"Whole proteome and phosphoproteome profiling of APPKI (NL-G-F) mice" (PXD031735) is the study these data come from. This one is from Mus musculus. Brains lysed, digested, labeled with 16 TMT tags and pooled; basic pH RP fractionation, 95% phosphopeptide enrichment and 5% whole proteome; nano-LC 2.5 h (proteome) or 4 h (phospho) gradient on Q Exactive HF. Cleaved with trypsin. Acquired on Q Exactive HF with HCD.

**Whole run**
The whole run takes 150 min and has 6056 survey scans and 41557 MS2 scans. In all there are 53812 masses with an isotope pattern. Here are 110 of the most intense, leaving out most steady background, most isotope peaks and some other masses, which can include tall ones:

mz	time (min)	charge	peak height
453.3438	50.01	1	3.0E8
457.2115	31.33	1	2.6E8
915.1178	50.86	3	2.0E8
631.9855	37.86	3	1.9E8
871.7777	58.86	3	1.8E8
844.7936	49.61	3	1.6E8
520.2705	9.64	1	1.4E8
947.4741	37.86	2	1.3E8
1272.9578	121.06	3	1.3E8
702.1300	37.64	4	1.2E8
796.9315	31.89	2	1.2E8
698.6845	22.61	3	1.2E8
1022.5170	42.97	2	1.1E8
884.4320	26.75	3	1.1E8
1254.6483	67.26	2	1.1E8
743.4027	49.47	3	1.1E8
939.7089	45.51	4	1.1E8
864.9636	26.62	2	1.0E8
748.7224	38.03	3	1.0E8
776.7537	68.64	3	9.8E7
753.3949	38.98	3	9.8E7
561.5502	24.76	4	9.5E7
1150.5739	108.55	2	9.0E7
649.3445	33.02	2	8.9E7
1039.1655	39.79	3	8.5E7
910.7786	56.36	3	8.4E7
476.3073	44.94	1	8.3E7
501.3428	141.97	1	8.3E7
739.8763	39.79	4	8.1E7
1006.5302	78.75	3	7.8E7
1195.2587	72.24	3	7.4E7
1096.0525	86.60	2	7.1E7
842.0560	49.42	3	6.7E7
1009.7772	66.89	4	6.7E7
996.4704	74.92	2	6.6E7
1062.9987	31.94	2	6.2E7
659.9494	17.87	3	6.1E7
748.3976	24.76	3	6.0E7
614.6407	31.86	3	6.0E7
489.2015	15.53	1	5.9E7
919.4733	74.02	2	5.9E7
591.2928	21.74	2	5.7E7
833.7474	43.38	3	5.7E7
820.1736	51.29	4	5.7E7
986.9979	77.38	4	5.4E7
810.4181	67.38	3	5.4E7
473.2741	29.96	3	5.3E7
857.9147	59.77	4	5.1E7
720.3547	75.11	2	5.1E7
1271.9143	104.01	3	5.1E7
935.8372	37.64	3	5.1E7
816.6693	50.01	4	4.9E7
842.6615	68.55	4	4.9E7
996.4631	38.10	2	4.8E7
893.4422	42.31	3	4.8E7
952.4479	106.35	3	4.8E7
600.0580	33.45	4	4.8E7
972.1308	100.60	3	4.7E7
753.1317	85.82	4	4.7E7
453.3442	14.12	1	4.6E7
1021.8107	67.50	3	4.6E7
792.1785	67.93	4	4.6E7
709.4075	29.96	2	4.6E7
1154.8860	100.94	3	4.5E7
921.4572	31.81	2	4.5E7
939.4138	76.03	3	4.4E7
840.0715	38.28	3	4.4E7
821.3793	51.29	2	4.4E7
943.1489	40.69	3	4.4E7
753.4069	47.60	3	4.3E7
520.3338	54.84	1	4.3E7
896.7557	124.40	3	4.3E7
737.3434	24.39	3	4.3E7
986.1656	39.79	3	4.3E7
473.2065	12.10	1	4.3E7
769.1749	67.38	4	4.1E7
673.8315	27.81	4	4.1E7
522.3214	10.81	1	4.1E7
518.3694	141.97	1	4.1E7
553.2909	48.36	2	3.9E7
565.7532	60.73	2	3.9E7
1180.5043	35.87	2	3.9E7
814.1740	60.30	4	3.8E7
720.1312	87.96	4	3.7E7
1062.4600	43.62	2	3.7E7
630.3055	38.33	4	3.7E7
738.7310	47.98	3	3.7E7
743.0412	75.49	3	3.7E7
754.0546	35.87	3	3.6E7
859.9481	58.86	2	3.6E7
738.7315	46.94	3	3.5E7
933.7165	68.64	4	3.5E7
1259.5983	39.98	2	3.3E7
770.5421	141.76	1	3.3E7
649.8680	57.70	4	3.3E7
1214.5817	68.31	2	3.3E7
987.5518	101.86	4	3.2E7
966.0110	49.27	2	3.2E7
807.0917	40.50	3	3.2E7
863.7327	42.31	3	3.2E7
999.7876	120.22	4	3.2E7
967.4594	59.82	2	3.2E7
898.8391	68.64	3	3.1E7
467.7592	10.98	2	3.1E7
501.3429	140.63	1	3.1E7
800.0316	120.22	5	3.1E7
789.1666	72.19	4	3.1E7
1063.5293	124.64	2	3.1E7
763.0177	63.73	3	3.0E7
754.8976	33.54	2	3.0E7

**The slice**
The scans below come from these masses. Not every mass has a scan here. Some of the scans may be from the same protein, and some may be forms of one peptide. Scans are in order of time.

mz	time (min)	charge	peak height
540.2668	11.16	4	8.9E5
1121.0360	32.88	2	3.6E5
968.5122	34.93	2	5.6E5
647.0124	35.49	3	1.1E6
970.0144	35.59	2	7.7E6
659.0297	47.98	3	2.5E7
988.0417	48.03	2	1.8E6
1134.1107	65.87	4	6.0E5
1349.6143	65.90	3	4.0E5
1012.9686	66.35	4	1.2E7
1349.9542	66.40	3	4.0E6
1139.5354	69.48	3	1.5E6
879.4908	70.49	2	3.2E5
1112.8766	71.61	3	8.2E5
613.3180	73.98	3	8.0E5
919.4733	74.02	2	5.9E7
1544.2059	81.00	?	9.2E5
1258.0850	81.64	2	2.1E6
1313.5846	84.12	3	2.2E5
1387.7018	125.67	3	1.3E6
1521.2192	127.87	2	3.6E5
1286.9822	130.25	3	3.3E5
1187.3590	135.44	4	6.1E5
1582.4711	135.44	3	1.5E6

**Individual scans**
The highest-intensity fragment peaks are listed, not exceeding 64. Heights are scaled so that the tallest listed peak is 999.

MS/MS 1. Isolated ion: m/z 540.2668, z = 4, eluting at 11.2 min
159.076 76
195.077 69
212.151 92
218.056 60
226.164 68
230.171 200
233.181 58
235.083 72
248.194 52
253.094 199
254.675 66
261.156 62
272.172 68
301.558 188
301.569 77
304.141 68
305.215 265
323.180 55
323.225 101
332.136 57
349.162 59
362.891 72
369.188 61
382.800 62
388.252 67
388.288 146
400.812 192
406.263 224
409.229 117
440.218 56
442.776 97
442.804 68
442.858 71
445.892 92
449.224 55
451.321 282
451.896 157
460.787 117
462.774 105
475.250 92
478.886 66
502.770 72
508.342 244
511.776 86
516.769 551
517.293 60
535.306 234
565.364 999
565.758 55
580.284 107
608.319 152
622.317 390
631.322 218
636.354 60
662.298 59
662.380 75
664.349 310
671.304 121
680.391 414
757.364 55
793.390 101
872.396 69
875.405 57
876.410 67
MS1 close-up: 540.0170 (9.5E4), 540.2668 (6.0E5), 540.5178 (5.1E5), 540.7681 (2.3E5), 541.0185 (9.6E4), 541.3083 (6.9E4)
Fragment matches:
y1+ +K(tmtpro)	451.32
y1++	226.16
y2+ +G	508.34
y2++	254.68
y3+ +G	565.36
y4+ +D	680.39
y5++ +H	409.23
b1+ +(tmtpro)-T	406.26
b2+ +E	535.31
b3+ +E	664.35
b4+ +E	793.39
b5++ +R	475.25
b6++ +T(ph)	565.76
b8++ +PN	671.30
y4-H2O+	662.38
b2-H2O+	517.29
b6-H3PO4++	516.77
b8-H3PO4++	622.32
b8-H2O++	662.30
a3+	636.35
internal HD	253.09
internal PNH	349.16
tag ion	305.22
Matches:
#1 (tmtpro)-TEEERT(ph)PNHDGGK(tmtpro)	99%
Source protein: Neural cell adhesion molecule 1 (Ncam1, P13595)

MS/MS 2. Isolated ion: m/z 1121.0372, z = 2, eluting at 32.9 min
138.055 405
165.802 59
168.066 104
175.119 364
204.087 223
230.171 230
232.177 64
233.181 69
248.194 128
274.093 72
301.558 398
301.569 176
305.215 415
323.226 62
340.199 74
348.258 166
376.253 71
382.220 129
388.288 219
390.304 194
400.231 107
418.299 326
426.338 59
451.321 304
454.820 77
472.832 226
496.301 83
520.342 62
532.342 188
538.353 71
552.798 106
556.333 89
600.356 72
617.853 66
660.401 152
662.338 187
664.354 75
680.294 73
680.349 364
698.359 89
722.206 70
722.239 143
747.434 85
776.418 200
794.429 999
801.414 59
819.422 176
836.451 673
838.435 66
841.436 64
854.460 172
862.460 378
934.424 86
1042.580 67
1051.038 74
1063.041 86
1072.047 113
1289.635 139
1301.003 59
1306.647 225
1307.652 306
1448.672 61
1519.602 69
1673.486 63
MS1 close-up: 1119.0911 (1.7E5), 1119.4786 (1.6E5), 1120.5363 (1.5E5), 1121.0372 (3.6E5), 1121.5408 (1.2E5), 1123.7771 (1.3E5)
Fragment matches:
y1+ +R	175.12
y5+	556.33
y8+ +PNS(ph)	934.42
b1+ +(tmtpro)-L	418.30
b2+ +N	532.34
b3+ +Q	660.40
b4+ +S	747.43
b5+ +D	862.46
b9+	1306.65
y8-H3PO4+	836.45
a1+	390.30
internal PAGR	382.22
tag ion	305.22
b9+ 13C	1307.65
Matches:
#1 (tmtpro)-LNQSDSIEDPNS(ph)PAGRR at M+1	90%
Source protein: Protein Hook homolog 3 (Hook3, Q8BUK6)

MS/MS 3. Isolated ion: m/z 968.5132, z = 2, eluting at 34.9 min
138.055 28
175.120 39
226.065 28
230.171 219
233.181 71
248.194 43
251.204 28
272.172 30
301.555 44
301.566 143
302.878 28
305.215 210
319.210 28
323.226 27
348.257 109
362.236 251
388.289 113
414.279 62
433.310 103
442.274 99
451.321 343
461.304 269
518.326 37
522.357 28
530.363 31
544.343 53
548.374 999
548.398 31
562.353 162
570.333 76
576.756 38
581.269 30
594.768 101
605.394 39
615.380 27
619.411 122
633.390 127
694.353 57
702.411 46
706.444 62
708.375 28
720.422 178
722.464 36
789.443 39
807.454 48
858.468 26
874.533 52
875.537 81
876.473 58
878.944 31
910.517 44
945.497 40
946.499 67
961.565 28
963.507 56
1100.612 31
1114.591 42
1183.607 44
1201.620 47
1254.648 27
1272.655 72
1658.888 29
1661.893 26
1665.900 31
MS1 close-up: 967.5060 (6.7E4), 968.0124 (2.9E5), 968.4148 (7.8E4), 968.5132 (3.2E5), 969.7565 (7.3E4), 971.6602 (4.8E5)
Fragment matches:
y1+ +K(tmtpro)	451.32
y2+ +P	548.37
y3+ +A	619.41
y4+ +S	706.44
y6+ +PA	874.53
y7+ +S	961.57
b1+ +(tmtpro)-G	362.24
b2+ +V	461.30
b3+ +T	562.35
b4+ +A	633.39
b5+ +S	720.42
b6+ +S	807.45
y2-H2O+	530.36
b3-H2O+	544.34
b4-H2O+	615.38
b5-H2O+	702.41
b6-H2O+	789.44
b7-H3PO4+	876.47
b8-H3PO4+	963.51
a2+	433.31
a4+	605.39
tag ion	305.22
y6+ 13C	875.54
Matches:
#1 (tmtpro)-GVTASSS(ph)SPASAPK(tmtpro) at M+1	90%
#2 (tmtpro)-GVTASSSS(ph)PASAPK(tmtpro) at M+1	5%
These differ only in where the modification sits.
Source protein: Neural cell adhesion molecule 1 (Ncam1, P13595)

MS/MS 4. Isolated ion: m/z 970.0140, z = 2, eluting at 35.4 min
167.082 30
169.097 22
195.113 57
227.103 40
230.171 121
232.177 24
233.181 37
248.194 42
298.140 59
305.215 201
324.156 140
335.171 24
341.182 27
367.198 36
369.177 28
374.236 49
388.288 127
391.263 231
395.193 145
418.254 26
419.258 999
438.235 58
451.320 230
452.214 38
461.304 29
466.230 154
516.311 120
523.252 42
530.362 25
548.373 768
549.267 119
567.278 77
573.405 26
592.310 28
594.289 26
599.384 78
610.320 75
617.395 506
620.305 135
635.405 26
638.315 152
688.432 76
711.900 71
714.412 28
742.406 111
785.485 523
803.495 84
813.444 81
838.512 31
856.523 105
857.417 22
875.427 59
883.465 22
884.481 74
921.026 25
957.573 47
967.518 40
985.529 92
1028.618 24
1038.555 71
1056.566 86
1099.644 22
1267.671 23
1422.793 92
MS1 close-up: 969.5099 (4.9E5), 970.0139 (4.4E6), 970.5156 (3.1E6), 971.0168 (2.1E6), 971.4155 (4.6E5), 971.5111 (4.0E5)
Fragment matches:
y1+ +K(tmtpro)	451.32
y2+ +P	548.37
y5+ +PAS(ph)	883.47
b1+ +(tmtpro)-N	419.26
b2+ +P	516.31
b4+ +PE	742.41
b5+ +A	813.44
b6+ +A	884.48
b7+ +T	985.53
b8+ +A	1056.57
y2-H2O+	530.36
y3-H3PO4+	617.40
y4-H3PO4+	688.43
y5-H3PO4+	785.49
y6-H3PO4+	856.52
y7-H3PO4+	957.57
y9-H3PO4+	1099.64
y12-H3PO4+	1422.79
y12-H3PO4++	711.90
b7-H2O+	967.52
b8-H2O+	1038.56
a1+	391.26
a4+	714.41
precursor-H3PO4++	921.03
internal AP	169.10
internal PP	195.11
internal PE	227.10
internal PEA	298.14
internal PPE	324.16
internal ATAP	341.18
internal PEAA	369.18
internal PPEA	395.19
internal PPEAA	466.23
internal PPEAAT	567.28
tag ion	305.22
Matches:
#1 (tmtpro)-NPPEAATAPAS(ph)PK(tmtpro)	99%
Source protein: Neural cell adhesion molecule 1 (Ncam1, P13595)

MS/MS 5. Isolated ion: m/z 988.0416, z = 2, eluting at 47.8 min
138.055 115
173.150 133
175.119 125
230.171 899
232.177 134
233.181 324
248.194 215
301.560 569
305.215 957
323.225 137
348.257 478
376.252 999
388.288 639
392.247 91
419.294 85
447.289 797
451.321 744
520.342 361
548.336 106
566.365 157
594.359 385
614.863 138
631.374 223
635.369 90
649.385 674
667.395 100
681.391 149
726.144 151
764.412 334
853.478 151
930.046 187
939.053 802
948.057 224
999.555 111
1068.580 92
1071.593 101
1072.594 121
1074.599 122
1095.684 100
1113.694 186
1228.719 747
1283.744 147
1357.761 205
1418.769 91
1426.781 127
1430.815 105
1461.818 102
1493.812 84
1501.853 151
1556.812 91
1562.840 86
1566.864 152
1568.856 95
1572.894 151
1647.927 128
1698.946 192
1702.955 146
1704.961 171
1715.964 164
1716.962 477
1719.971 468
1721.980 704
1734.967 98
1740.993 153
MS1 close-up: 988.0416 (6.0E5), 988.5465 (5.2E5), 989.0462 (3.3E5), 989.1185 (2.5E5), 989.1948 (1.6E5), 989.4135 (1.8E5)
Fragment matches:
y1+ +K(tmtpro)	451.32
b1+ +(tmtpro)-A	376.25
b2+ +A	447.29
b3+ +F	594.36
b4+ +S	681.39
b5+ +K(tmtpro)	1113.69
b6+ +D	1228.72
b6++	614.86
b7+ +E	1357.76
y2-H3PO4+	520.34
y3-H3PO4+	649.39
y4-H3PO4+	764.41
y6-H3PO4+	1283.74
y7-H3PO4+	1430.82
y8-H3PO4+	1501.85
b5-H2O+	1095.68
b8-H3PO4+	1426.78
a1+	348.26
a2+	419.29
a3+	566.37
precursor-H3PO4++	939.05
internal K(tmtpro)D	548.34
internal SK(tmtpro)D	635.37
tag ion	305.22
Matches:
#1 (tmtpro)-AAFSK(tmtpro)DES(ph)K(tmtpro)	99%
Source protein: Neural cell adhesion molecule 1 (Ncam1, P13595)

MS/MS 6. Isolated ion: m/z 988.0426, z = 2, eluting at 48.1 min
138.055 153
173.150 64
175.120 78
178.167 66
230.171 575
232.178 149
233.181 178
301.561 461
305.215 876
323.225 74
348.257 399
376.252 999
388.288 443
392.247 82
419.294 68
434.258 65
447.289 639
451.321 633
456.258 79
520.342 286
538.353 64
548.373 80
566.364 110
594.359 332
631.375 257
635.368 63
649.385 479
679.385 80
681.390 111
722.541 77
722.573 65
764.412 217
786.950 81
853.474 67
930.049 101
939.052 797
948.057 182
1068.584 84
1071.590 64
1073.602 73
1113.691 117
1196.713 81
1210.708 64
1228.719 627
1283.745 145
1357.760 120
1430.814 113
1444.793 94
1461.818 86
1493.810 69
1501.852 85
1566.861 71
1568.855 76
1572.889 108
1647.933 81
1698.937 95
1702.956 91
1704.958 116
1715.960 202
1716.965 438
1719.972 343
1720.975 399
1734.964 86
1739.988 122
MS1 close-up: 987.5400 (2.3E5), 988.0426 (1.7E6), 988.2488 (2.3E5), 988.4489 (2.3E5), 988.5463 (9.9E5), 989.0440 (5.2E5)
Same precursor as scan 5 and at about the same time. The peaks in common include that scan's b1+, b2+, b3+, b4+, b5+, b6+, b7+ and y1+.
Fragment matches:
y1+ +K(tmtpro)	451.32
b1+ +(tmtpro)-A	376.25
b2+ +A	447.29
b3+ +F	594.36
b4+ +S	681.39
b5+ +K(tmtpro)	1113.69
b6+ +D	1228.72
b7+ +E	1357.76
b7++	679.39
y2-H3PO4+	520.34
y3-H3PO4+	649.39
y4-H3PO4+	764.41
y5-H3PO4+	1196.71
y6-H3PO4+	1283.75
y7-H3PO4+	1430.81
y8-H3PO4+	1501.85
b6-H2O+	1210.71
a1+	348.26
a2+	419.29
a3+	566.36
precursor-H3PO4++	939.05
internal SK(tmtpro)D	635.37
tag ion	305.22
Matches:
#1 (tmtpro)-AAFSK(tmtpro)DES(ph)K(tmtpro)	99%
Source protein: Neural cell adhesion molecule 1 (Ncam1, P13595)

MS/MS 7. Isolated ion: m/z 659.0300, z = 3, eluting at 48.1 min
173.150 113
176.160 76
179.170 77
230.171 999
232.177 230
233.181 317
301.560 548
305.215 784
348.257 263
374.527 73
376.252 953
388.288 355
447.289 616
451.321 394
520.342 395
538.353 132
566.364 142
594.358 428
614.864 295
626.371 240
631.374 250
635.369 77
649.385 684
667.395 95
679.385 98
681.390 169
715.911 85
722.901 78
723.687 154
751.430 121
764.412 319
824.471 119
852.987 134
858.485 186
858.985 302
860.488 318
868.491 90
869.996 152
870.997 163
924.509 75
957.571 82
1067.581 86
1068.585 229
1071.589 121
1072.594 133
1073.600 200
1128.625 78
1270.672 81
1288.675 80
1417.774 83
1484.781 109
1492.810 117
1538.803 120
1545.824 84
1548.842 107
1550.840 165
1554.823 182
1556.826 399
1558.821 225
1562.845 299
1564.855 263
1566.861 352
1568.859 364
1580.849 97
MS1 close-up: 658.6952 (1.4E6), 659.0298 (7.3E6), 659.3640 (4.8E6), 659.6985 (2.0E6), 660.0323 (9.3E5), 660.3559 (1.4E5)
Same neutral mass as scan 5, in a different charge state and at about the same time. The peaks in common include that scan's b1+, b2+, b3+, b4+, b6++ and y1+.
Fragment matches:
y1+ +K(tmtpro)	451.32
b1+ +(tmtpro)-A	376.25
b2+ +A	447.29
b3+ +F	594.36
b4+ +S	681.39
b6++ +K(tmtpro)D	614.86
b7++ +E	679.39
y2-H3PO4+	520.34
y3-H3PO4+	649.39
y4-H3PO4+	764.41
y7-H3PO4++	715.91
y8-H3PO4++	751.43
a1+	348.26
a3+	566.36
precursor-H3PO4+++	626.37
internal SK(tmtpro)D	635.37
tag ion	305.22
Matches:
#1 (tmtpro)-AAFSK(tmtpro)DES(ph)K(tmtpro)	99%
Source protein: Neural cell adhesion molecule 1 (Ncam1, P13595)

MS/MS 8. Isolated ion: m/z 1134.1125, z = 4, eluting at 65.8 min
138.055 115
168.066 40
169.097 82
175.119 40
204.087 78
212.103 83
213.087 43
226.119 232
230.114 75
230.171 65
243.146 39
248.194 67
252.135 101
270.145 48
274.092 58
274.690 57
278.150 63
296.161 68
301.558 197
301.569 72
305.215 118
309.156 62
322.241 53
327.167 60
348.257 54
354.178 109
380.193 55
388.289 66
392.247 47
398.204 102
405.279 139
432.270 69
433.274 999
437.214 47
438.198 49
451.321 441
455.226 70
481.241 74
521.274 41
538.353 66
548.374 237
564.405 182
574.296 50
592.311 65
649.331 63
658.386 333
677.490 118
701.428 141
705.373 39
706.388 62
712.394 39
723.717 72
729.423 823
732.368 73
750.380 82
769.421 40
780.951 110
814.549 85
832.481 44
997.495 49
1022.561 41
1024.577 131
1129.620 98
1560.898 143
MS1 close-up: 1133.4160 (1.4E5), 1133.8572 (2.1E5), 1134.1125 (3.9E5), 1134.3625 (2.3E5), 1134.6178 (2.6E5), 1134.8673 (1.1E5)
Fragment matches:
y1+ +K(tmtpro)	451.32
y2+ +L	564.41
y3+ +L	677.49
y4+ +H	814.55
y10+	1560.90
y10++	780.95
y17++	1129.62
b1+ +(tmtpro)-Q	433.27
b3+ +PQ	658.39
b4+ +A	729.42
b7+ +PPT	1024.58
b4-NH3+	712.39
a1+	405.28
a4+	701.43
internal AP	169.10
internal QT-H2O	212.10
internal PQ	226.12
internal QT	230.11
internal TPA-H2O	252.14
internal TPA	270.15
internal PPT-H2O	278.15
internal PPT	296.16
internal TPQ-H2O	309.16
internal TPQ	327.17
internal PQQ	354.18
internal QTPA	398.20
internal TPQQ	455.23
internal PPTPQ	521.27
internal PQAPPT	592.31
internal PPTPQQ	649.33
tag ion	305.22
Matches:
#1 (tmtpro)-QPQAPPTPQQTPATQTQGLPTQAQATPQHQQQHLLK(tmtpro) at M+1	70%
#2 (tmtpro)-QPQAPPTPQQ(deam)TPATQTQGLPTQAQATPQHQQQHLLK(tmtpro)	5%
Deamidation and a 13C precursor both add about 1 Da.
Source protein: AP2-associated protein kinase 1 (Aak1, Q3UHJ0), if the peptide is right

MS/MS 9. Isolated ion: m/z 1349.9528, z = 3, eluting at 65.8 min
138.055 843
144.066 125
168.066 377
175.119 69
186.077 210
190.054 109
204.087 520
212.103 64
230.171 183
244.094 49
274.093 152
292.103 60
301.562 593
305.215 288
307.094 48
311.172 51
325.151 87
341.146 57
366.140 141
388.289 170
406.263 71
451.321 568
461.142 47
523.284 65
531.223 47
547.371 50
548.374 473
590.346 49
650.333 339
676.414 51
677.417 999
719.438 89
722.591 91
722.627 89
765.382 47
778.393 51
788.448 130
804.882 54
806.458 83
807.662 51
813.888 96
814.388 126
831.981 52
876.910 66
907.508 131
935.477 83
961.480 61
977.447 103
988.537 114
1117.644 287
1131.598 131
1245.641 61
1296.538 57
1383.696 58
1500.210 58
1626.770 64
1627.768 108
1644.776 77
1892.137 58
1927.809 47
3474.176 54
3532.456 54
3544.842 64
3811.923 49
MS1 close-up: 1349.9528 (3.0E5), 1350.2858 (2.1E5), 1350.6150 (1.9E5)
Fragment matches:
y1+ +K(tmtpro)	451.32
y3+ +PE	677.42
y4+ +E	806.46
y5+ +T	907.51
y7+ +PL	1117.64
b1+ +(tmtpro)-T	406.26
b3+ +ED	650.33
b5+ +ER	935.48
b10++	765.38
b11+ +D	1644.78
y4-H2O+	788.45
b7-H2O+	1131.60
b8-H2O+	1245.64
b9-NH3+	1383.70
b11-H2O+	1626.77
b11-NH3+	1627.77
b11-H2O++	813.89
b11-NH3++	814.39
internal PVN	311.17
internal NEP	341.15
tag ion	305.22
Matches:
#1 (tmtpro)-TEDERITNHEDGS(ph)PVNEPNETT(ph)PLTEPEK(tmtpro) at M+1	40%
#2 (tmtpro)-TEDERIT(ph)NHEDGS(ph)PVNEPNETTPLTEPEK(tmtpro) at M+1	15%
#3 (tmtpro)-TEDERITNHEDGS(ph)PVNEPNET(ph)TPLTEPEK(tmtpro) at M+1	10%
#4 (tmtpro)-TEDERITNHEDGSPVNEPNET(ph)T(ph)PLTEPEK(tmtpro) at M+1	10%
These differ only in where the modification sits.
Source protein: Neural cell adhesion molecule 2 (Ncam2, O35136), if the peptide is right

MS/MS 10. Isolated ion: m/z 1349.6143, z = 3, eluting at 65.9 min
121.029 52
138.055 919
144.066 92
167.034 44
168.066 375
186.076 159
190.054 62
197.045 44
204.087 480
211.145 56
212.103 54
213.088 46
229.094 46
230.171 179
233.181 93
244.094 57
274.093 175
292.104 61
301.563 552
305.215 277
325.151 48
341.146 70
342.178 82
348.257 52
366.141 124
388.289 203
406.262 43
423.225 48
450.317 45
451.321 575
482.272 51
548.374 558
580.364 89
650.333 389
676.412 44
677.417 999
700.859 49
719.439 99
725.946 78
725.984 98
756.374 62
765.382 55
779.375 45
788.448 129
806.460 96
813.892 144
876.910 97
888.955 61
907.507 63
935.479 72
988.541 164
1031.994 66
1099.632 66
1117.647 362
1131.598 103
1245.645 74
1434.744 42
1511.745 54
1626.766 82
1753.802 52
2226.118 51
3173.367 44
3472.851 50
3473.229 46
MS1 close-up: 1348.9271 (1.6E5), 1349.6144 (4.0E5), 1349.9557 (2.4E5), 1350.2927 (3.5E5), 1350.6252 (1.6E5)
Fragment matches:
y1+ +K(tmtpro)	451.32
y2+ +E	580.36
y3+ +P	677.42
y4+ +E	806.46
y5+ +T	907.51
y7+ +PL	1117.65
b1+ +(tmtpro)-T	406.26
b3+ +ED	650.33
b4+ +E	779.38
b5+ +R	935.48
y4-H2O+	788.45
y7-H2O+	1099.63
b7-H3PO4+	1131.60
b8-H3PO4+	1245.65
b10-H3PO4+	1511.75
b10-H3PO4++	756.37
b11-H3PO4+	1626.77
b11-H3PO4++	813.89
internal NEP	341.15
tag ion	305.22
Matches:
#1 (tmtpro)-TEDERIT(ph)NHEDGSPVNEPNETT(ph)PLTEPEK(tmtpro)	55%
#2 (tmtpro)-TEDERIT(ph)NHEDGS(ph)PVNEPNETTPLTEPEK(tmtpro)	25%
#3 (tmtpro)-TEDERIT(ph)NHEDGSPVNEPNET(ph)TPLTEPEK(tmtpro)	5%
#4 (tmtpro)-TEDERITNHEDGS(ph)PVNEPNETT(ph)PLTEPEK(tmtpro)	5%
These differ only in where the modification sits.
Source protein: Neural cell adhesion molecule 2 (Ncam2, O35136)

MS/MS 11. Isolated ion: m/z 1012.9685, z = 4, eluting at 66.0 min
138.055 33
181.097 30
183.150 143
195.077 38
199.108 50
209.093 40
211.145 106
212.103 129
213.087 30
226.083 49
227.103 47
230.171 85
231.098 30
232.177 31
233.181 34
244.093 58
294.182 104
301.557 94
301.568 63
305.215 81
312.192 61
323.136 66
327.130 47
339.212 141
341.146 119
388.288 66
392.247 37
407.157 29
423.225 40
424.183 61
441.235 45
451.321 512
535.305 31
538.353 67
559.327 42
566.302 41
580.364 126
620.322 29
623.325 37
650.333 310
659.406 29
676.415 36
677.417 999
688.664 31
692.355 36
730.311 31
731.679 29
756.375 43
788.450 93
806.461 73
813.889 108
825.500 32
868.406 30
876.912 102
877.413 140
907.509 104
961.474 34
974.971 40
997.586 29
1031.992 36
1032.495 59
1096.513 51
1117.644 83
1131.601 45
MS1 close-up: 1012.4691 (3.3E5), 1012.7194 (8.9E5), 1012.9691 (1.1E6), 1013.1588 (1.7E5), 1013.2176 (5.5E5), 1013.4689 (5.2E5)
Fragment matches:
y1+ +K(tmtpro)	451.32
y2+ +E	580.36
y3+ +P	677.42
y3++	339.21
y4+ +E	806.46
y5+ +T	907.51
y7+ +PL	1117.64
y7++	559.33
b2+ +(tmtpro)-TE	535.31
b3+ +D	650.33
y3-H2O+	659.41
y4-H2O+	788.45
b7-H3PO4+	1131.60
b7-H3PO4++	566.30
b8-H3PO4++	623.33
b10-H3PO4++	756.38
b11-H3PO4++	813.89
internal TP-H2O	181.10
internal PL-CO	183.15
internal TP	199.11
internal EP-H2O	209.09
internal PL	211.15
internal PN	212.10
internal ET-H2O	213.09
internal NE-H2O	226.08
internal EP	227.10
internal ET	231.10
internal NE	244.09
internal TPL-H2O	294.18
internal TPL	312.19
internal NEP-H2O	323.14
internal NEP	341.15
internal PLTE	441.24
tag ion	305.22
Matches:
#1 (tmtpro)-TEDERIT(ph)NHEDGS(ph)PVNEPNETTPLTEPEK(tmtpro) at M+2	60%
#2 (tmtpro)-TEDERIT(ph)NHEDGSPVNEPNETT(ph)PLTEPEK(tmtpro) at M+2	25%
#3 (tmtpro)-TEDERIT(ph)NHEDGSPVNEPNET(ph)TPLTEPEK(tmtpro) at M+2	5%
These differ only in where the modification sits.
Source protein: Neural cell adhesion molecule 2 (Ncam2, O35136)

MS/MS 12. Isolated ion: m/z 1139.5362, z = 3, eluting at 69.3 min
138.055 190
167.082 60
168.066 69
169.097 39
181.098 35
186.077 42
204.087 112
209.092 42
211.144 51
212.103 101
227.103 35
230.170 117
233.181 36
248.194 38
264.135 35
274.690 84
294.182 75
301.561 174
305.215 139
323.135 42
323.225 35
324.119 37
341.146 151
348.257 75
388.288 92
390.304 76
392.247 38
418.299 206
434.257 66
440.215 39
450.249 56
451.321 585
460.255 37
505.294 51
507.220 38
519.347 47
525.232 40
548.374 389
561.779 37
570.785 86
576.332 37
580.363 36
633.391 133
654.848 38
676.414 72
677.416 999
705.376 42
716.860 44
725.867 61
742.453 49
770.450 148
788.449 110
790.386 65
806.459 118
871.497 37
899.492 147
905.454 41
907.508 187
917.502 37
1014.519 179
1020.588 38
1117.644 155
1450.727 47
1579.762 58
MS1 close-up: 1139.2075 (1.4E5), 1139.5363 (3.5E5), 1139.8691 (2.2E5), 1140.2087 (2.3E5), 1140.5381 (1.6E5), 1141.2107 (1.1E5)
Fragment matches:
y1+ +K(tmtpro)	451.32
y2+ +E	580.36
y3+ +P	677.42
y4+ +E	806.46
y5+ +T	907.51
y6+ +L	1020.59
y7+ +P	1117.64
b1+ +(tmtpro)-I	418.30
b2+ +T	519.35
b3+ +N	633.39
b4+ +H	770.45
b5+ +E	899.49
b5++	450.25
b6+ +D	1014.52
y4-H2O+	788.45
b8-H3PO4++	570.79
b11-H3PO4+	1450.73
b11-H3PO4++	725.87
b12-H3PO4+	1579.76
b12-H3PO4++	790.39
a1+	390.30
a4+	742.45
a5+	871.50
internal EP-H2O	209.09
internal PL	211.14
internal PN	212.10
internal EP	227.10
internal NEP-H2O	323.14
internal NEP	341.15
internal PVNE	440.22
tag ion	305.22
Matches:
#1 (tmtpro)-ITNHEDGS(ph)PVNEPNETT(ph)PLTEPEK(tmtpro)	80%
#2 (tmtpro)-ITNHEDGS(ph)PVNEPNET(ph)TPLTEPEK(tmtpro)	20%
These differ only in where the modification sits.
Source protein: Neural cell adhesion molecule 2 (Ncam2, O35136)

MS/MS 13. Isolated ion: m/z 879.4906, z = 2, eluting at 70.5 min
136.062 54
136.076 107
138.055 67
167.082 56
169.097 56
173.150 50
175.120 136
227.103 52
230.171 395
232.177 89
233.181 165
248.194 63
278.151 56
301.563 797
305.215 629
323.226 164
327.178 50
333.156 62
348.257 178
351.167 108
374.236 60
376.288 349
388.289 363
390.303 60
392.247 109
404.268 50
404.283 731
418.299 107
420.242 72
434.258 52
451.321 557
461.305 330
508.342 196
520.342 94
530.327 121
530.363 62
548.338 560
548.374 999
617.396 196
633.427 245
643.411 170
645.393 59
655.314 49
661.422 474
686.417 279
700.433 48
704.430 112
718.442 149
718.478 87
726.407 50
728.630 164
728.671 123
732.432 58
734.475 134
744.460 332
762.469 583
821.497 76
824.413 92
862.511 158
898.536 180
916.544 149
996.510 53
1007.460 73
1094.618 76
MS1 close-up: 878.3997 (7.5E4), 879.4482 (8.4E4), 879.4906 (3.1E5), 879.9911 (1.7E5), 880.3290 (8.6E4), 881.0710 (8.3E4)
Fragment matches:
y1+ +K(tmtpro)	451.32
y2+ +P	548.37
y6+	996.51
b1+ +(tmtpro)-V	404.28
b2+ +G	461.31
b3+ +S	548.34
b4+ +L	661.42
b5+ +T	762.47
y2-H2O+	530.36
y3-H3PO4+	617.40
y4-H3PO4+	704.43
y6-H3PO4+	898.54
b3-H2O+	530.33
b4-H2O+	643.41
b5-H2O+	744.46
a1+	376.29
a3+	520.34
a4+	633.43
a5+	734.48
tag ion	305.22
Matches:
#1 (tmtpro)-VGSLTPPSS(ph)PK(tmtpro)	95%
Source protein: AP2-associated protein kinase 1 (Aak1, Q3UHJ0)

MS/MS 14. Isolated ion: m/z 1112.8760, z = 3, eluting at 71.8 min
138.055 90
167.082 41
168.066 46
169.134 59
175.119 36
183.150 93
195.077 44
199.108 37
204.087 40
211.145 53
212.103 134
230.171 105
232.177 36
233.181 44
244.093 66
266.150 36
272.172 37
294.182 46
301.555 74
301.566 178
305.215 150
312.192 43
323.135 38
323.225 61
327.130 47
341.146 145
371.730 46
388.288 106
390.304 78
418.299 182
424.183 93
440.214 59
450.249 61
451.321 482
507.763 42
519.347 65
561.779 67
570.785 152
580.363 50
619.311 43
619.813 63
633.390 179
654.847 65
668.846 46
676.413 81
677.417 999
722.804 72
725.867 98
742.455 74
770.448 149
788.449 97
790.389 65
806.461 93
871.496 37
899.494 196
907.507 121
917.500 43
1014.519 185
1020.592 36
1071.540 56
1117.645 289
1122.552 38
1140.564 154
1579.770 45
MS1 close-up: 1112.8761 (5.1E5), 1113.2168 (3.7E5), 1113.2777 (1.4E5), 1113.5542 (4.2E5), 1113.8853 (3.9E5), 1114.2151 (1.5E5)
Fragment matches:
y1+ +K(tmtpro)	451.32
y2+ +E	580.36
y3+ +P	677.42
y4+ +E	806.46
y5+ +T	907.51
y6+ +L	1020.59
y7+ +P	1117.65
b1+ +(tmtpro)-I	418.30
b2+ +T	519.35
b3+ +N	633.39
b4+ +H	770.45
b5+ +E	899.49
b5++	450.25
b6+ +D	1014.52
b6++	507.76
b7+ +G	1071.54
y4-H2O+	788.45
b8-H3PO4+	1140.56
b8-H3PO4++	570.79
b9-H3PO4++	619.31
b10-H3PO4++	668.85
b11-H3PO4++	725.87
b12-H3PO4+	1579.77
b12-H3PO4++	790.39
a1+	390.30
a4+	742.46
a5+	871.50
internal PL-CO	183.15
internal TP	199.11
internal PL	211.15
internal PN	212.10
internal NE	244.09
internal TPL-H2O	294.18
internal TPL	312.19
internal NEP-H2O	323.14
internal NEP	341.15
internal PVNE	440.21
tag ion	305.22
b9-H3PO4++ 13C	619.81
Matches:
#1 (tmtpro)-ITNHEDGS(ph)PVNEPNETTPLTEPEK(tmtpro)	99%
Source protein: Neural cell adhesion molecule 2 (Ncam2, O35136)

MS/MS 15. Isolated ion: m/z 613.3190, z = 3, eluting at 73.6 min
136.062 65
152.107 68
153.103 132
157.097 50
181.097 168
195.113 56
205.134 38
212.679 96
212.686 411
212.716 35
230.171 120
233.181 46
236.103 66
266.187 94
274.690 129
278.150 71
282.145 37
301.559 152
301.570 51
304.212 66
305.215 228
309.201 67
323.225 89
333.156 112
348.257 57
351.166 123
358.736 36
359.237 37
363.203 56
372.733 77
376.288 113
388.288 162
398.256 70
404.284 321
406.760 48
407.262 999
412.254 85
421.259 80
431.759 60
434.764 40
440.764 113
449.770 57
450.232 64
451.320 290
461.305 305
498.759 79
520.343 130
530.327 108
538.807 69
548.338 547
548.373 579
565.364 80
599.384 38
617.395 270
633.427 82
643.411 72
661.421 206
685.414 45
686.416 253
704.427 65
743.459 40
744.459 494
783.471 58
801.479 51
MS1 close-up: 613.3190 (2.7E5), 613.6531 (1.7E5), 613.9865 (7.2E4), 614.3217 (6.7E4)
Compared with scan 13, this peptide measures about 79.97 Da heavier. The peaks in common include scan 13's b1+, b2+, b3+, b4+, y1+ and y2+.
Fragment matches:
y1+ +K(tmtpro)	451.32
y2+ +P	548.37
y2++	274.69
y5++ +PSS(ph)	450.23
y6++ +P	498.76
b1+ +(tmtpro)-V	404.28
b2+ +G	461.31
b3+ +S	548.34
b4+ +L	661.42
y3-H3PO4+	617.40
y3-H3PO4++	309.20
y4-H3PO4+	704.43
y5-H3PO4+	801.48
y6-H3PO4++	449.77
b3-H2O+	530.33
b4-H2O+	643.41
b5-H3PO4+	744.46
a1+	376.29
a3+	520.34
a4+	633.43
internal PP	195.11
internal PPS	282.15
tag ion	305.22
Matches:
#1 (tmtpro)-VGSLT(ph)PPSS(ph)PK(tmtpro)	98%
Source protein: AP2-associated protein kinase 1 (Aak1, Q3UHJ0)

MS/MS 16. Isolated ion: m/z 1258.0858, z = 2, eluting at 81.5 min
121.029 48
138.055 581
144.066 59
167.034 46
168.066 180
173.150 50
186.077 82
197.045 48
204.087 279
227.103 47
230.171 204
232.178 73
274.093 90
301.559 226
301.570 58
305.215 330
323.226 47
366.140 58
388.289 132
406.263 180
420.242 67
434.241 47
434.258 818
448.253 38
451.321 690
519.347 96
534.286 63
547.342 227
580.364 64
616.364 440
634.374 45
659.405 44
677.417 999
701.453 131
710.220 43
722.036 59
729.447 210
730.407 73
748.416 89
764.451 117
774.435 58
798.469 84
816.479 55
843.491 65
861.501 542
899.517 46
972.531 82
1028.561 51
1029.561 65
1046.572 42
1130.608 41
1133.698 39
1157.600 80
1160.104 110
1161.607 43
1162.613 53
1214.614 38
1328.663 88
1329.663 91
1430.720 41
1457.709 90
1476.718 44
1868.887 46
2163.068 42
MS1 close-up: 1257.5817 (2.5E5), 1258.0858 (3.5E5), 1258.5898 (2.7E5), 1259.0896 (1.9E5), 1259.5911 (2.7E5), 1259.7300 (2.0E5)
Fragment matches:
y1+ +K(tmtpro)	451.32
y2+ +E	580.36
y3+ +P	677.42
y4+ +S	764.45
y5+ +P	861.50
y8+ +GNE	1161.61
b1+ +(tmtpro)-E	434.26
b2+ +L	547.34
b3+ +S	634.37
y3-H2O+	659.41
y5-H2O+	843.49
y6-H2O+	972.53
b3-H2O+	616.36
b4-H2O+	729.45
b5-H3PO4+	816.48
a1+	406.26
a2+	519.35
internal EP	227.10
tag ion	305.22
y8+ 13C	1162.61
Matches:
#1 (tmtpro)-ELSLS(ph)T(ph)EEGNEPSPEK(tmtpro) at M+1	85%
#2 (tmtpro)-ELS(ph)LST(ph)EEGNEPSPEK(tmtpro) at M+1	10%
These differ only in where the modification sits.
Source protein: Transcription factor HIVEP2 (Hivep2, Q3UHF7)

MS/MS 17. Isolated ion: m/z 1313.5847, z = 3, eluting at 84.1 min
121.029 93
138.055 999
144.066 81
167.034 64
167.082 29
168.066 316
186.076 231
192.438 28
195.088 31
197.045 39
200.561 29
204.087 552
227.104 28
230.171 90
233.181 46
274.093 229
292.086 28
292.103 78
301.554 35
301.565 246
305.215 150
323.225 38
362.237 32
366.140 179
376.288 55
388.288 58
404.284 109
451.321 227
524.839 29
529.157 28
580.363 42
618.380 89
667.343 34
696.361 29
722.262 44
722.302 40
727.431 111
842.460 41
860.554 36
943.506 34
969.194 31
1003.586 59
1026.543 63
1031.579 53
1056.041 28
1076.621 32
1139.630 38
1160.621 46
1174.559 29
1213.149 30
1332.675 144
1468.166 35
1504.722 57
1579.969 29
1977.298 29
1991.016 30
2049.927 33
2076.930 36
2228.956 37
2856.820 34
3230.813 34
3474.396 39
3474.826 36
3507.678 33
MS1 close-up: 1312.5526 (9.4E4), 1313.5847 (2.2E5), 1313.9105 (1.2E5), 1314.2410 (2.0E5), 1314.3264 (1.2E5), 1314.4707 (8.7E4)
Fragment matches:
y1+ +K(tmtpro)	451.32
y2+ +E	580.36
y3+ +F	727.43
y4+ +D	842.46
y5+ +T	943.51
b1+ +(tmtpro)-V	404.28
b3+ +VD	618.38
b6+ +RQE	1031.58
b7+ +E	1160.62
b9+ +GN(deam)	1332.68
b11+ +GD	1504.72
y6-CH4SO+	1026.54
y7-CH4SO+	1139.63
a1+	376.29
a6+	1003.59
tag ion	305.22
Matches:
#1 (tmtpro)-VVDRQEEGN(deam)GDS(ph)GGS(ph)FQNGHAQLM(ox)TDFEK(tmtpro) at M+1	90%
Source protein: Adhesion G protein-coupled receptor B1 (Adgrb1, Q3UHD1)

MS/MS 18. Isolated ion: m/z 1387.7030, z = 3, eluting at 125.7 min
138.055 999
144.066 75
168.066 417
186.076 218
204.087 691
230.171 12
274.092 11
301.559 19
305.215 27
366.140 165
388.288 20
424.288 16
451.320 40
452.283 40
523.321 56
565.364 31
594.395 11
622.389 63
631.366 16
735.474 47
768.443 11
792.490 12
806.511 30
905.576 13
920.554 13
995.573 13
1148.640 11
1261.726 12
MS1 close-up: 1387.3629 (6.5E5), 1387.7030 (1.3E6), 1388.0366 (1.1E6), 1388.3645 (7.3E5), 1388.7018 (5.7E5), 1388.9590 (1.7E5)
Fragment matches: -
Matches: unknown

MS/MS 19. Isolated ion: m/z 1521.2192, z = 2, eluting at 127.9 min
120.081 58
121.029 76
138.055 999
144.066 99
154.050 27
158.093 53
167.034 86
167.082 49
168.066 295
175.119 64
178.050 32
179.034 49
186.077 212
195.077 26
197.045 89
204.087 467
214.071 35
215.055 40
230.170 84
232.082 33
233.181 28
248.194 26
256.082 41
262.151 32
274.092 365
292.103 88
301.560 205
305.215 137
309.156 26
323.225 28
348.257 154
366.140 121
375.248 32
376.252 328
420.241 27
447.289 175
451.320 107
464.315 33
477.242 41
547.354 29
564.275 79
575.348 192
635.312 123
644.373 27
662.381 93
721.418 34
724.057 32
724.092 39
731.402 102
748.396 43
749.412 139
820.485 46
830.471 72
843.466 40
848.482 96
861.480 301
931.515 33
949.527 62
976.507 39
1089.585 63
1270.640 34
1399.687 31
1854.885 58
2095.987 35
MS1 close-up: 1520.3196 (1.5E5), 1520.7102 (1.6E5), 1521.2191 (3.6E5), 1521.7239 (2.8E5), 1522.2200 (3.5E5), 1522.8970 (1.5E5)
Fragment matches:
y1+ +R	175.12
y2+ +S	262.15
y4+ +SQ	477.24
y5+ +S	564.28
y6+ +A	635.31
y7+ +I	748.40
y8+ +L	861.48
y9+ +D	976.51
y11+ +FF	1270.64
y12+ +E	1399.69
y16+	1854.89
b1+ +(tmtpro)-A	376.25
b2+ +A	447.29
b3+ +Q	575.35
b4+ +S	662.38
b5+ +S	749.41
b6+ +V	848.48
b7+ +T	949.53
y1-NH3+	158.09
y8-H2O+	843.47
y19-H3PO4+	2095.99
b4-H2O+	644.37
b5-H2O+	731.40
b6-H2O+	830.47
b7-H2O+	931.52
b9-H3PO4+	1089.59
a1+	348.26
a3+	547.35
a5+	721.42
a6+	820.49
imm. F	120.08
tag ion	305.22
Matches:
#1 (tmtpro)-AAQSSVTAS(ph)PQTEEFFDLIASSQSR	90%
Source protein: G-protein-signaling modulator 1 (Gpsm1, Q6IR34)

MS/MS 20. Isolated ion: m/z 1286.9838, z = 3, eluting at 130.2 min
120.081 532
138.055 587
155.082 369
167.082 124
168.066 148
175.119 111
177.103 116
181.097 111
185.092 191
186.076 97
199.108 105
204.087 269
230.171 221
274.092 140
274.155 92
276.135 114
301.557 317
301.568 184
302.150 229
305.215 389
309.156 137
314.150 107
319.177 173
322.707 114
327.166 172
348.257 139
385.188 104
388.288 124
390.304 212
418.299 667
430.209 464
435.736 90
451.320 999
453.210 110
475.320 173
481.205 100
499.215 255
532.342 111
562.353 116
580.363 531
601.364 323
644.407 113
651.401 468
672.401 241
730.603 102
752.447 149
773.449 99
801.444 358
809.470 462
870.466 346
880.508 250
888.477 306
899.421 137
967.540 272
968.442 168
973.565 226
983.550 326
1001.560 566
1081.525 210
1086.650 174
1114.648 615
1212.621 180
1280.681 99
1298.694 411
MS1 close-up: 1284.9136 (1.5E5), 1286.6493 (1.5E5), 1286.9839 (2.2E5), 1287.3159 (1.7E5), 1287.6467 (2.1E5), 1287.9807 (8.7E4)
Fragment matches:
y1+ +K(tmtpro)	451.32
y2+ +E	580.36
y3+ +A	651.40
y4+ +T	752.45
y5+ +G	809.47
y6+ +A	880.51
y7+ +S	967.54
y10+ +PSF	1298.69
b1+ +(tmtpro)-L	418.30
b2+ +G	475.32
b3+ +G	532.34
b6+ +S(ph)AE	899.42
b9+ +SLI	1212.62
y2-H2O+	562.35
y10-H2O+	1280.68
b4-H3PO4+	601.36
b5-H3PO4+	672.40
b6-H3PO4+	801.44
b7-H3PO4+	888.48
b7-H2O+	968.44
b8-H3PO4+	1001.56
b8-H2O+	1081.53
b9-H3PO4+	1114.65
a1+	390.30
internal PG	155.08
internal PS-H2O	167.08
internal PT-H2O	181.10
internal PS	185.09
internal PT	199.11
internal FQ	276.14
internal PGF	302.15
internal QPT-H2O	309.16
internal QPT	327.17
internal PGFQ	430.21
internal PTQGD	499.22
imm. F	120.08
tag ion	305.22
Matches:
#1 (tmtpro)-LGGS(ph)AESLIPGFQPTQGDAFTTPSFSAGTAEK(tmtpro) at M+1	99%
Source protein: AP2-associated protein kinase 1 (Aak1, Q3UHJ0)

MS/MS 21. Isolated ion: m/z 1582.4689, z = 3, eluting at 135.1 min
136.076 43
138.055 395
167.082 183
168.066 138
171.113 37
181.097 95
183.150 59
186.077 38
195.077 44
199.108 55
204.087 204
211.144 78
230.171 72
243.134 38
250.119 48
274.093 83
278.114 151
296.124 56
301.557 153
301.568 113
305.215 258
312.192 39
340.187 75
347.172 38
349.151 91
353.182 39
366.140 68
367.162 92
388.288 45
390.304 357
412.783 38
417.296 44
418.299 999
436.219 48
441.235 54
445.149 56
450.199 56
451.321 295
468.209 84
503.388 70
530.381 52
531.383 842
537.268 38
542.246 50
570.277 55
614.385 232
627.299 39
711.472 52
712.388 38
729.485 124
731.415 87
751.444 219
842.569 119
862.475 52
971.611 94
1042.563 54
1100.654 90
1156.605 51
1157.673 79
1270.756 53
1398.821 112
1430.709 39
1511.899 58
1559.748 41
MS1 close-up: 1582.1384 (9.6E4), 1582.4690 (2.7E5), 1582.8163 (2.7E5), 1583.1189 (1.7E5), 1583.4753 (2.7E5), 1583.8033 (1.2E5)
Fragment matches:
y1+ +K[+304.2071]	451.32
y2+ +Y	614.39
y3+ +H	751.44
y5+ +YQ	1042.56
y6+ +N	1156.61
y8+ +C[+58.0055]L	1430.71
y9+ +E	1559.75
b1+ +[+304.2071]-I	418.30
b2+ +I	531.38
b4+ +PT	729.49
b5+ +L	842.57
b6+ +E	971.61
b7+ +E	1100.65
b8+ +G	1157.67
b9+ +L	1270.76
b10+ +Q	1398.82
b11+ +L	1511.90
y4-NH3+	862.48
b4-H2O+	711.47
a1+	390.30
a2+	503.39
internal GL	171.11
internal PT-H2O	181.10
internal IP-CO	183.15
internal PT	199.11
internal IP	211.14
internal LE	243.13
internal NY-CO	250.12
internal NY	278.11
internal IPT	312.19
internal PLE	340.19
internal PTLE	441.24
internal PLESD	542.25
internal PTLEE	570.28
internal PTLEEG	627.30
imm. Y	136.08
tag ion	305.22
Matches:
#1 [+304.2071]-IIPTLEEGLQLPS[+79.9663]PTATSQLPLESDAVEC[+58.0055]LNYQHYK[+304.2071] at M+1	35%
#2 [+304.2071]-IIPTLEEGLQLPSPTATSQLPLES[+79.9663]DAVEC[+58.0055]LNYQHYK[+304.2071] at M+1	20%
#3 [+304.2071]-IIPTLEEGLQLPS[+79.9663]PTATSQ[+0.9840]LPLESDAVEC[+58.0055]LNYQHYK[+304.2071]	10%
#4 [+304.2071]-IIPTLEEGLQLPSPTATS[+79.9663]QLPLESDAVEC[+58.0055]LNYQHYK[+304.2071] at M+1	10%
Source protein: Heterogeneous nuclear ribonucleoprotein K (Hnrnpk, P61979), if the peptide is right

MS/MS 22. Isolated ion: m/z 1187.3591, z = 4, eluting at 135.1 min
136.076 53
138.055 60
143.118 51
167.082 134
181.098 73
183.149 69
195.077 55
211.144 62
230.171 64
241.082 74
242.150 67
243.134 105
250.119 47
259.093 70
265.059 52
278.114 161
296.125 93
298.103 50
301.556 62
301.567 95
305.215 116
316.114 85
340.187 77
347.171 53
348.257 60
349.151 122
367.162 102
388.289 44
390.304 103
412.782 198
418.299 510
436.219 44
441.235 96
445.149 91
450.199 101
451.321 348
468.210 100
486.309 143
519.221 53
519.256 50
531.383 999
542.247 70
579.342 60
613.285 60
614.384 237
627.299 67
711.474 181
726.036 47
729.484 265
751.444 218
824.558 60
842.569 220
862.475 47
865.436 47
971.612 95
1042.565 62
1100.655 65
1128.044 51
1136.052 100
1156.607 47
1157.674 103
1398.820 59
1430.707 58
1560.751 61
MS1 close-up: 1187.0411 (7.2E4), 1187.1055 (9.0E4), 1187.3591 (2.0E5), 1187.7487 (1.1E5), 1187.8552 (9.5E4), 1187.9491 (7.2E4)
Fragment matches:
y1+ +K[+304.2071]	451.32
y2+ +Y	614.38
y3+ +H	751.44
y5+ +YQ	1042.57
y6+ +N	1156.61
y8+ +C[+58.0055]L	1430.71
y11++ +AVE	865.44
y16++	1136.05
b1+ +[+304.2071]-I	418.30
b2+ +I	531.38
b4+ +PT	729.48
b5+ +L	842.57
b6+ +E	971.61
b7+ +E	1100.66
b8+ +G	1157.67
b10+ +LQ	1398.82
y4-NH3+	862.48
b4-H2O+	711.47
b5-H2O+	824.56
a1+	390.30
internal IP-CO	183.15
internal IP	211.14
internal EE-H2O	241.08
internal LQ	242.15
internal LE	243.13
internal NY-CO	250.12
internal EE	259.09
internal PS[+79.9663]	265.06
internal NY	278.11
internal EEG-H2O	298.10
internal EEG	316.11
internal PLE	340.19
internal PTLE	441.24
internal LNYQ	519.26
internal PLESD	542.25
internal PLESDA	613.29
internal PTLEEG	627.30
imm. Y	136.08
tag ion	305.22
Matches:
#1 [+304.2071]-IIPTLEEGLQLPS[+79.9663]PTATSQLPLESDAVEC[+58.0055]LNYQHYK[+304.2071] at M+2	55%
#2 [+304.2071]-IIPTLEEGLQLPSPTATS[+79.9663]QLPLESDAVEC[+58.0055]LNYQHYK[+304.2071] at M+2	15%
#3 [+304.2071]-IIPTLEEGLQLPSPT[+79.9663]ATSQLPLESDAVEC[+58.0055]LNYQHYK[+304.2071] at M+2	10%
#4 [+304.2071]-IIPTLEEGLQLPSPTAT[+79.9663]SQLPLESDAVEC[+58.0055]LNYQHYK[+304.2071] at M+2	10%
These differ only in where the modification sits.
Source protein: Heterogeneous nuclear ribonucleoprotein K (Hnrnpk, P61979)

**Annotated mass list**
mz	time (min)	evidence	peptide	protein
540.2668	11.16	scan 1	(tmtpro)-TEEERT(ph)PNHDGGK(tmtpro)	Ncam1
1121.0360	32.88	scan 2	(tmtpro)-LNQSDSIEDPNS(ph)PAGRR at M+1	Hook3
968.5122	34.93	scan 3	(tmtpro)-GVTASSS(ph)SPASAPK(tmtpro) at M+1 (site uncertain)	Ncam1
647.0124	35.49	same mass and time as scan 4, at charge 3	(tmtpro)-NPPEAATAPAS(ph)PK(tmtpro)	Ncam1
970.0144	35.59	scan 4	(tmtpro)-NPPEAATAPAS(ph)PK(tmtpro)	Ncam1
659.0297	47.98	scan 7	(tmtpro)-AAFSK(tmtpro)DES(ph)K(tmtpro)	Ncam1
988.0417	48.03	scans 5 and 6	(tmtpro)-AAFSK(tmtpro)DES(ph)K(tmtpro)	Ncam1
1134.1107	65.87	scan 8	(tmtpro)-QPQAPPTPQQTPATQTQGLPTQAQATPQHQQQHLLK(tmtpro) at M+1 (uncertain)	Aak1, if the peptide is right
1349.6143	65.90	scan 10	(tmtpro)-TEDERIT(ph)NHEDGSPVNEPNETT(ph)PLTEPEK(tmtpro) (site uncertain)	Ncam2
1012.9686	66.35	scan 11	(tmtpro)-TEDERIT(ph)NHEDGS(ph)PVNEPNETTPLTEPEK(tmtpro) at M+2 (site uncertain)	Ncam2
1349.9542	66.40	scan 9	(tmtpro)-TEDERITNHEDGS(ph)PVNEPNETT(ph)PLTEPEK(tmtpro) at M+1 (only a guess)	Ncam2, if the peptide is right
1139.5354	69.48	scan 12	(tmtpro)-ITNHEDGS(ph)PVNEPNETT(ph)PLTEPEK(tmtpro) (site uncertain)	Ncam2
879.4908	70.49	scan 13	(tmtpro)-VGSLTPPSS(ph)PK(tmtpro)	Aak1
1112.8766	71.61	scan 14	(tmtpro)-ITNHEDGS(ph)PVNEPNETTPLTEPEK(tmtpro)	Ncam2
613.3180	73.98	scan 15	(tmtpro)-VGSLT(ph)PPSS(ph)PK(tmtpro)	Aak1
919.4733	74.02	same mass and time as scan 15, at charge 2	(tmtpro)-VGSLT(ph)PPSS(ph)PK(tmtpro)	Aak1
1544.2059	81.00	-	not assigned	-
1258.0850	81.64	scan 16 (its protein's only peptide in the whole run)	(tmtpro)-ELSLS(ph)T(ph)EEGNEPSPEK(tmtpro) at M+1 (site uncertain)	Hivep2 (rests on one peptide)
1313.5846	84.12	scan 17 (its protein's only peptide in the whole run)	(tmtpro)-VVDRQEEGN(deam)GDS(ph)GGS(ph)FQNGHAQLM(ox)TDFEK(tmtpro) at M+1	Adgrb1 (rests on one peptide)
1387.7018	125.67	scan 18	not assigned	-
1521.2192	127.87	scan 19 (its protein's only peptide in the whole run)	(tmtpro)-AAQSSVTAS(ph)PQTEEFFDLIASSQSR	Gpsm1 (rests on one peptide)
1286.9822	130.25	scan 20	(tmtpro)-LGGS(ph)AESLIPGFQPTQGDAFTTPSFSAGTAEK(tmtpro) at M+1	Aak1
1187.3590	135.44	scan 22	[+304.2071]-IIPTLEEGLQLPS[+79.9663]PTATSQLPLESDAVEC[+58.0055]LNYQHYK[+304.2071] at M+2 (site uncertain)	Hnrnpk
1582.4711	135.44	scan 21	[+304.2071]-IIPTLEEGLQLPS[+79.9663]PTATSQLPLESDAVEC[+58.0055]LNYQHYK[+304.2071] at M+1 (only a guess)	Hnrnpk, if the peptide is right

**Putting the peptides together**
- Scans 1, 3, 4, 5, 6 and 7: 4 peptides of Neural cell adhesion molecule 1 (Ncam1, P13595). These scans cover residues 767-775, 783-795, 880-893 and 995-1007 of its 1115 residues.
- Scans 10, 11, 12 and 14: 2 peptides of Neural cell adhesion molecule 2 (Ncam2, O35136). These scans cover residues 774-802 of its 837 residues. Scan 9 may belong here too.
- Scans 13, 15 and 20: 2 peptides of AP2-associated protein kinase 1 (Aak1, Q3UHJ0). These scans cover residues 614-624 and 726-757 of its 959 residues. Scan 8 may belong here too.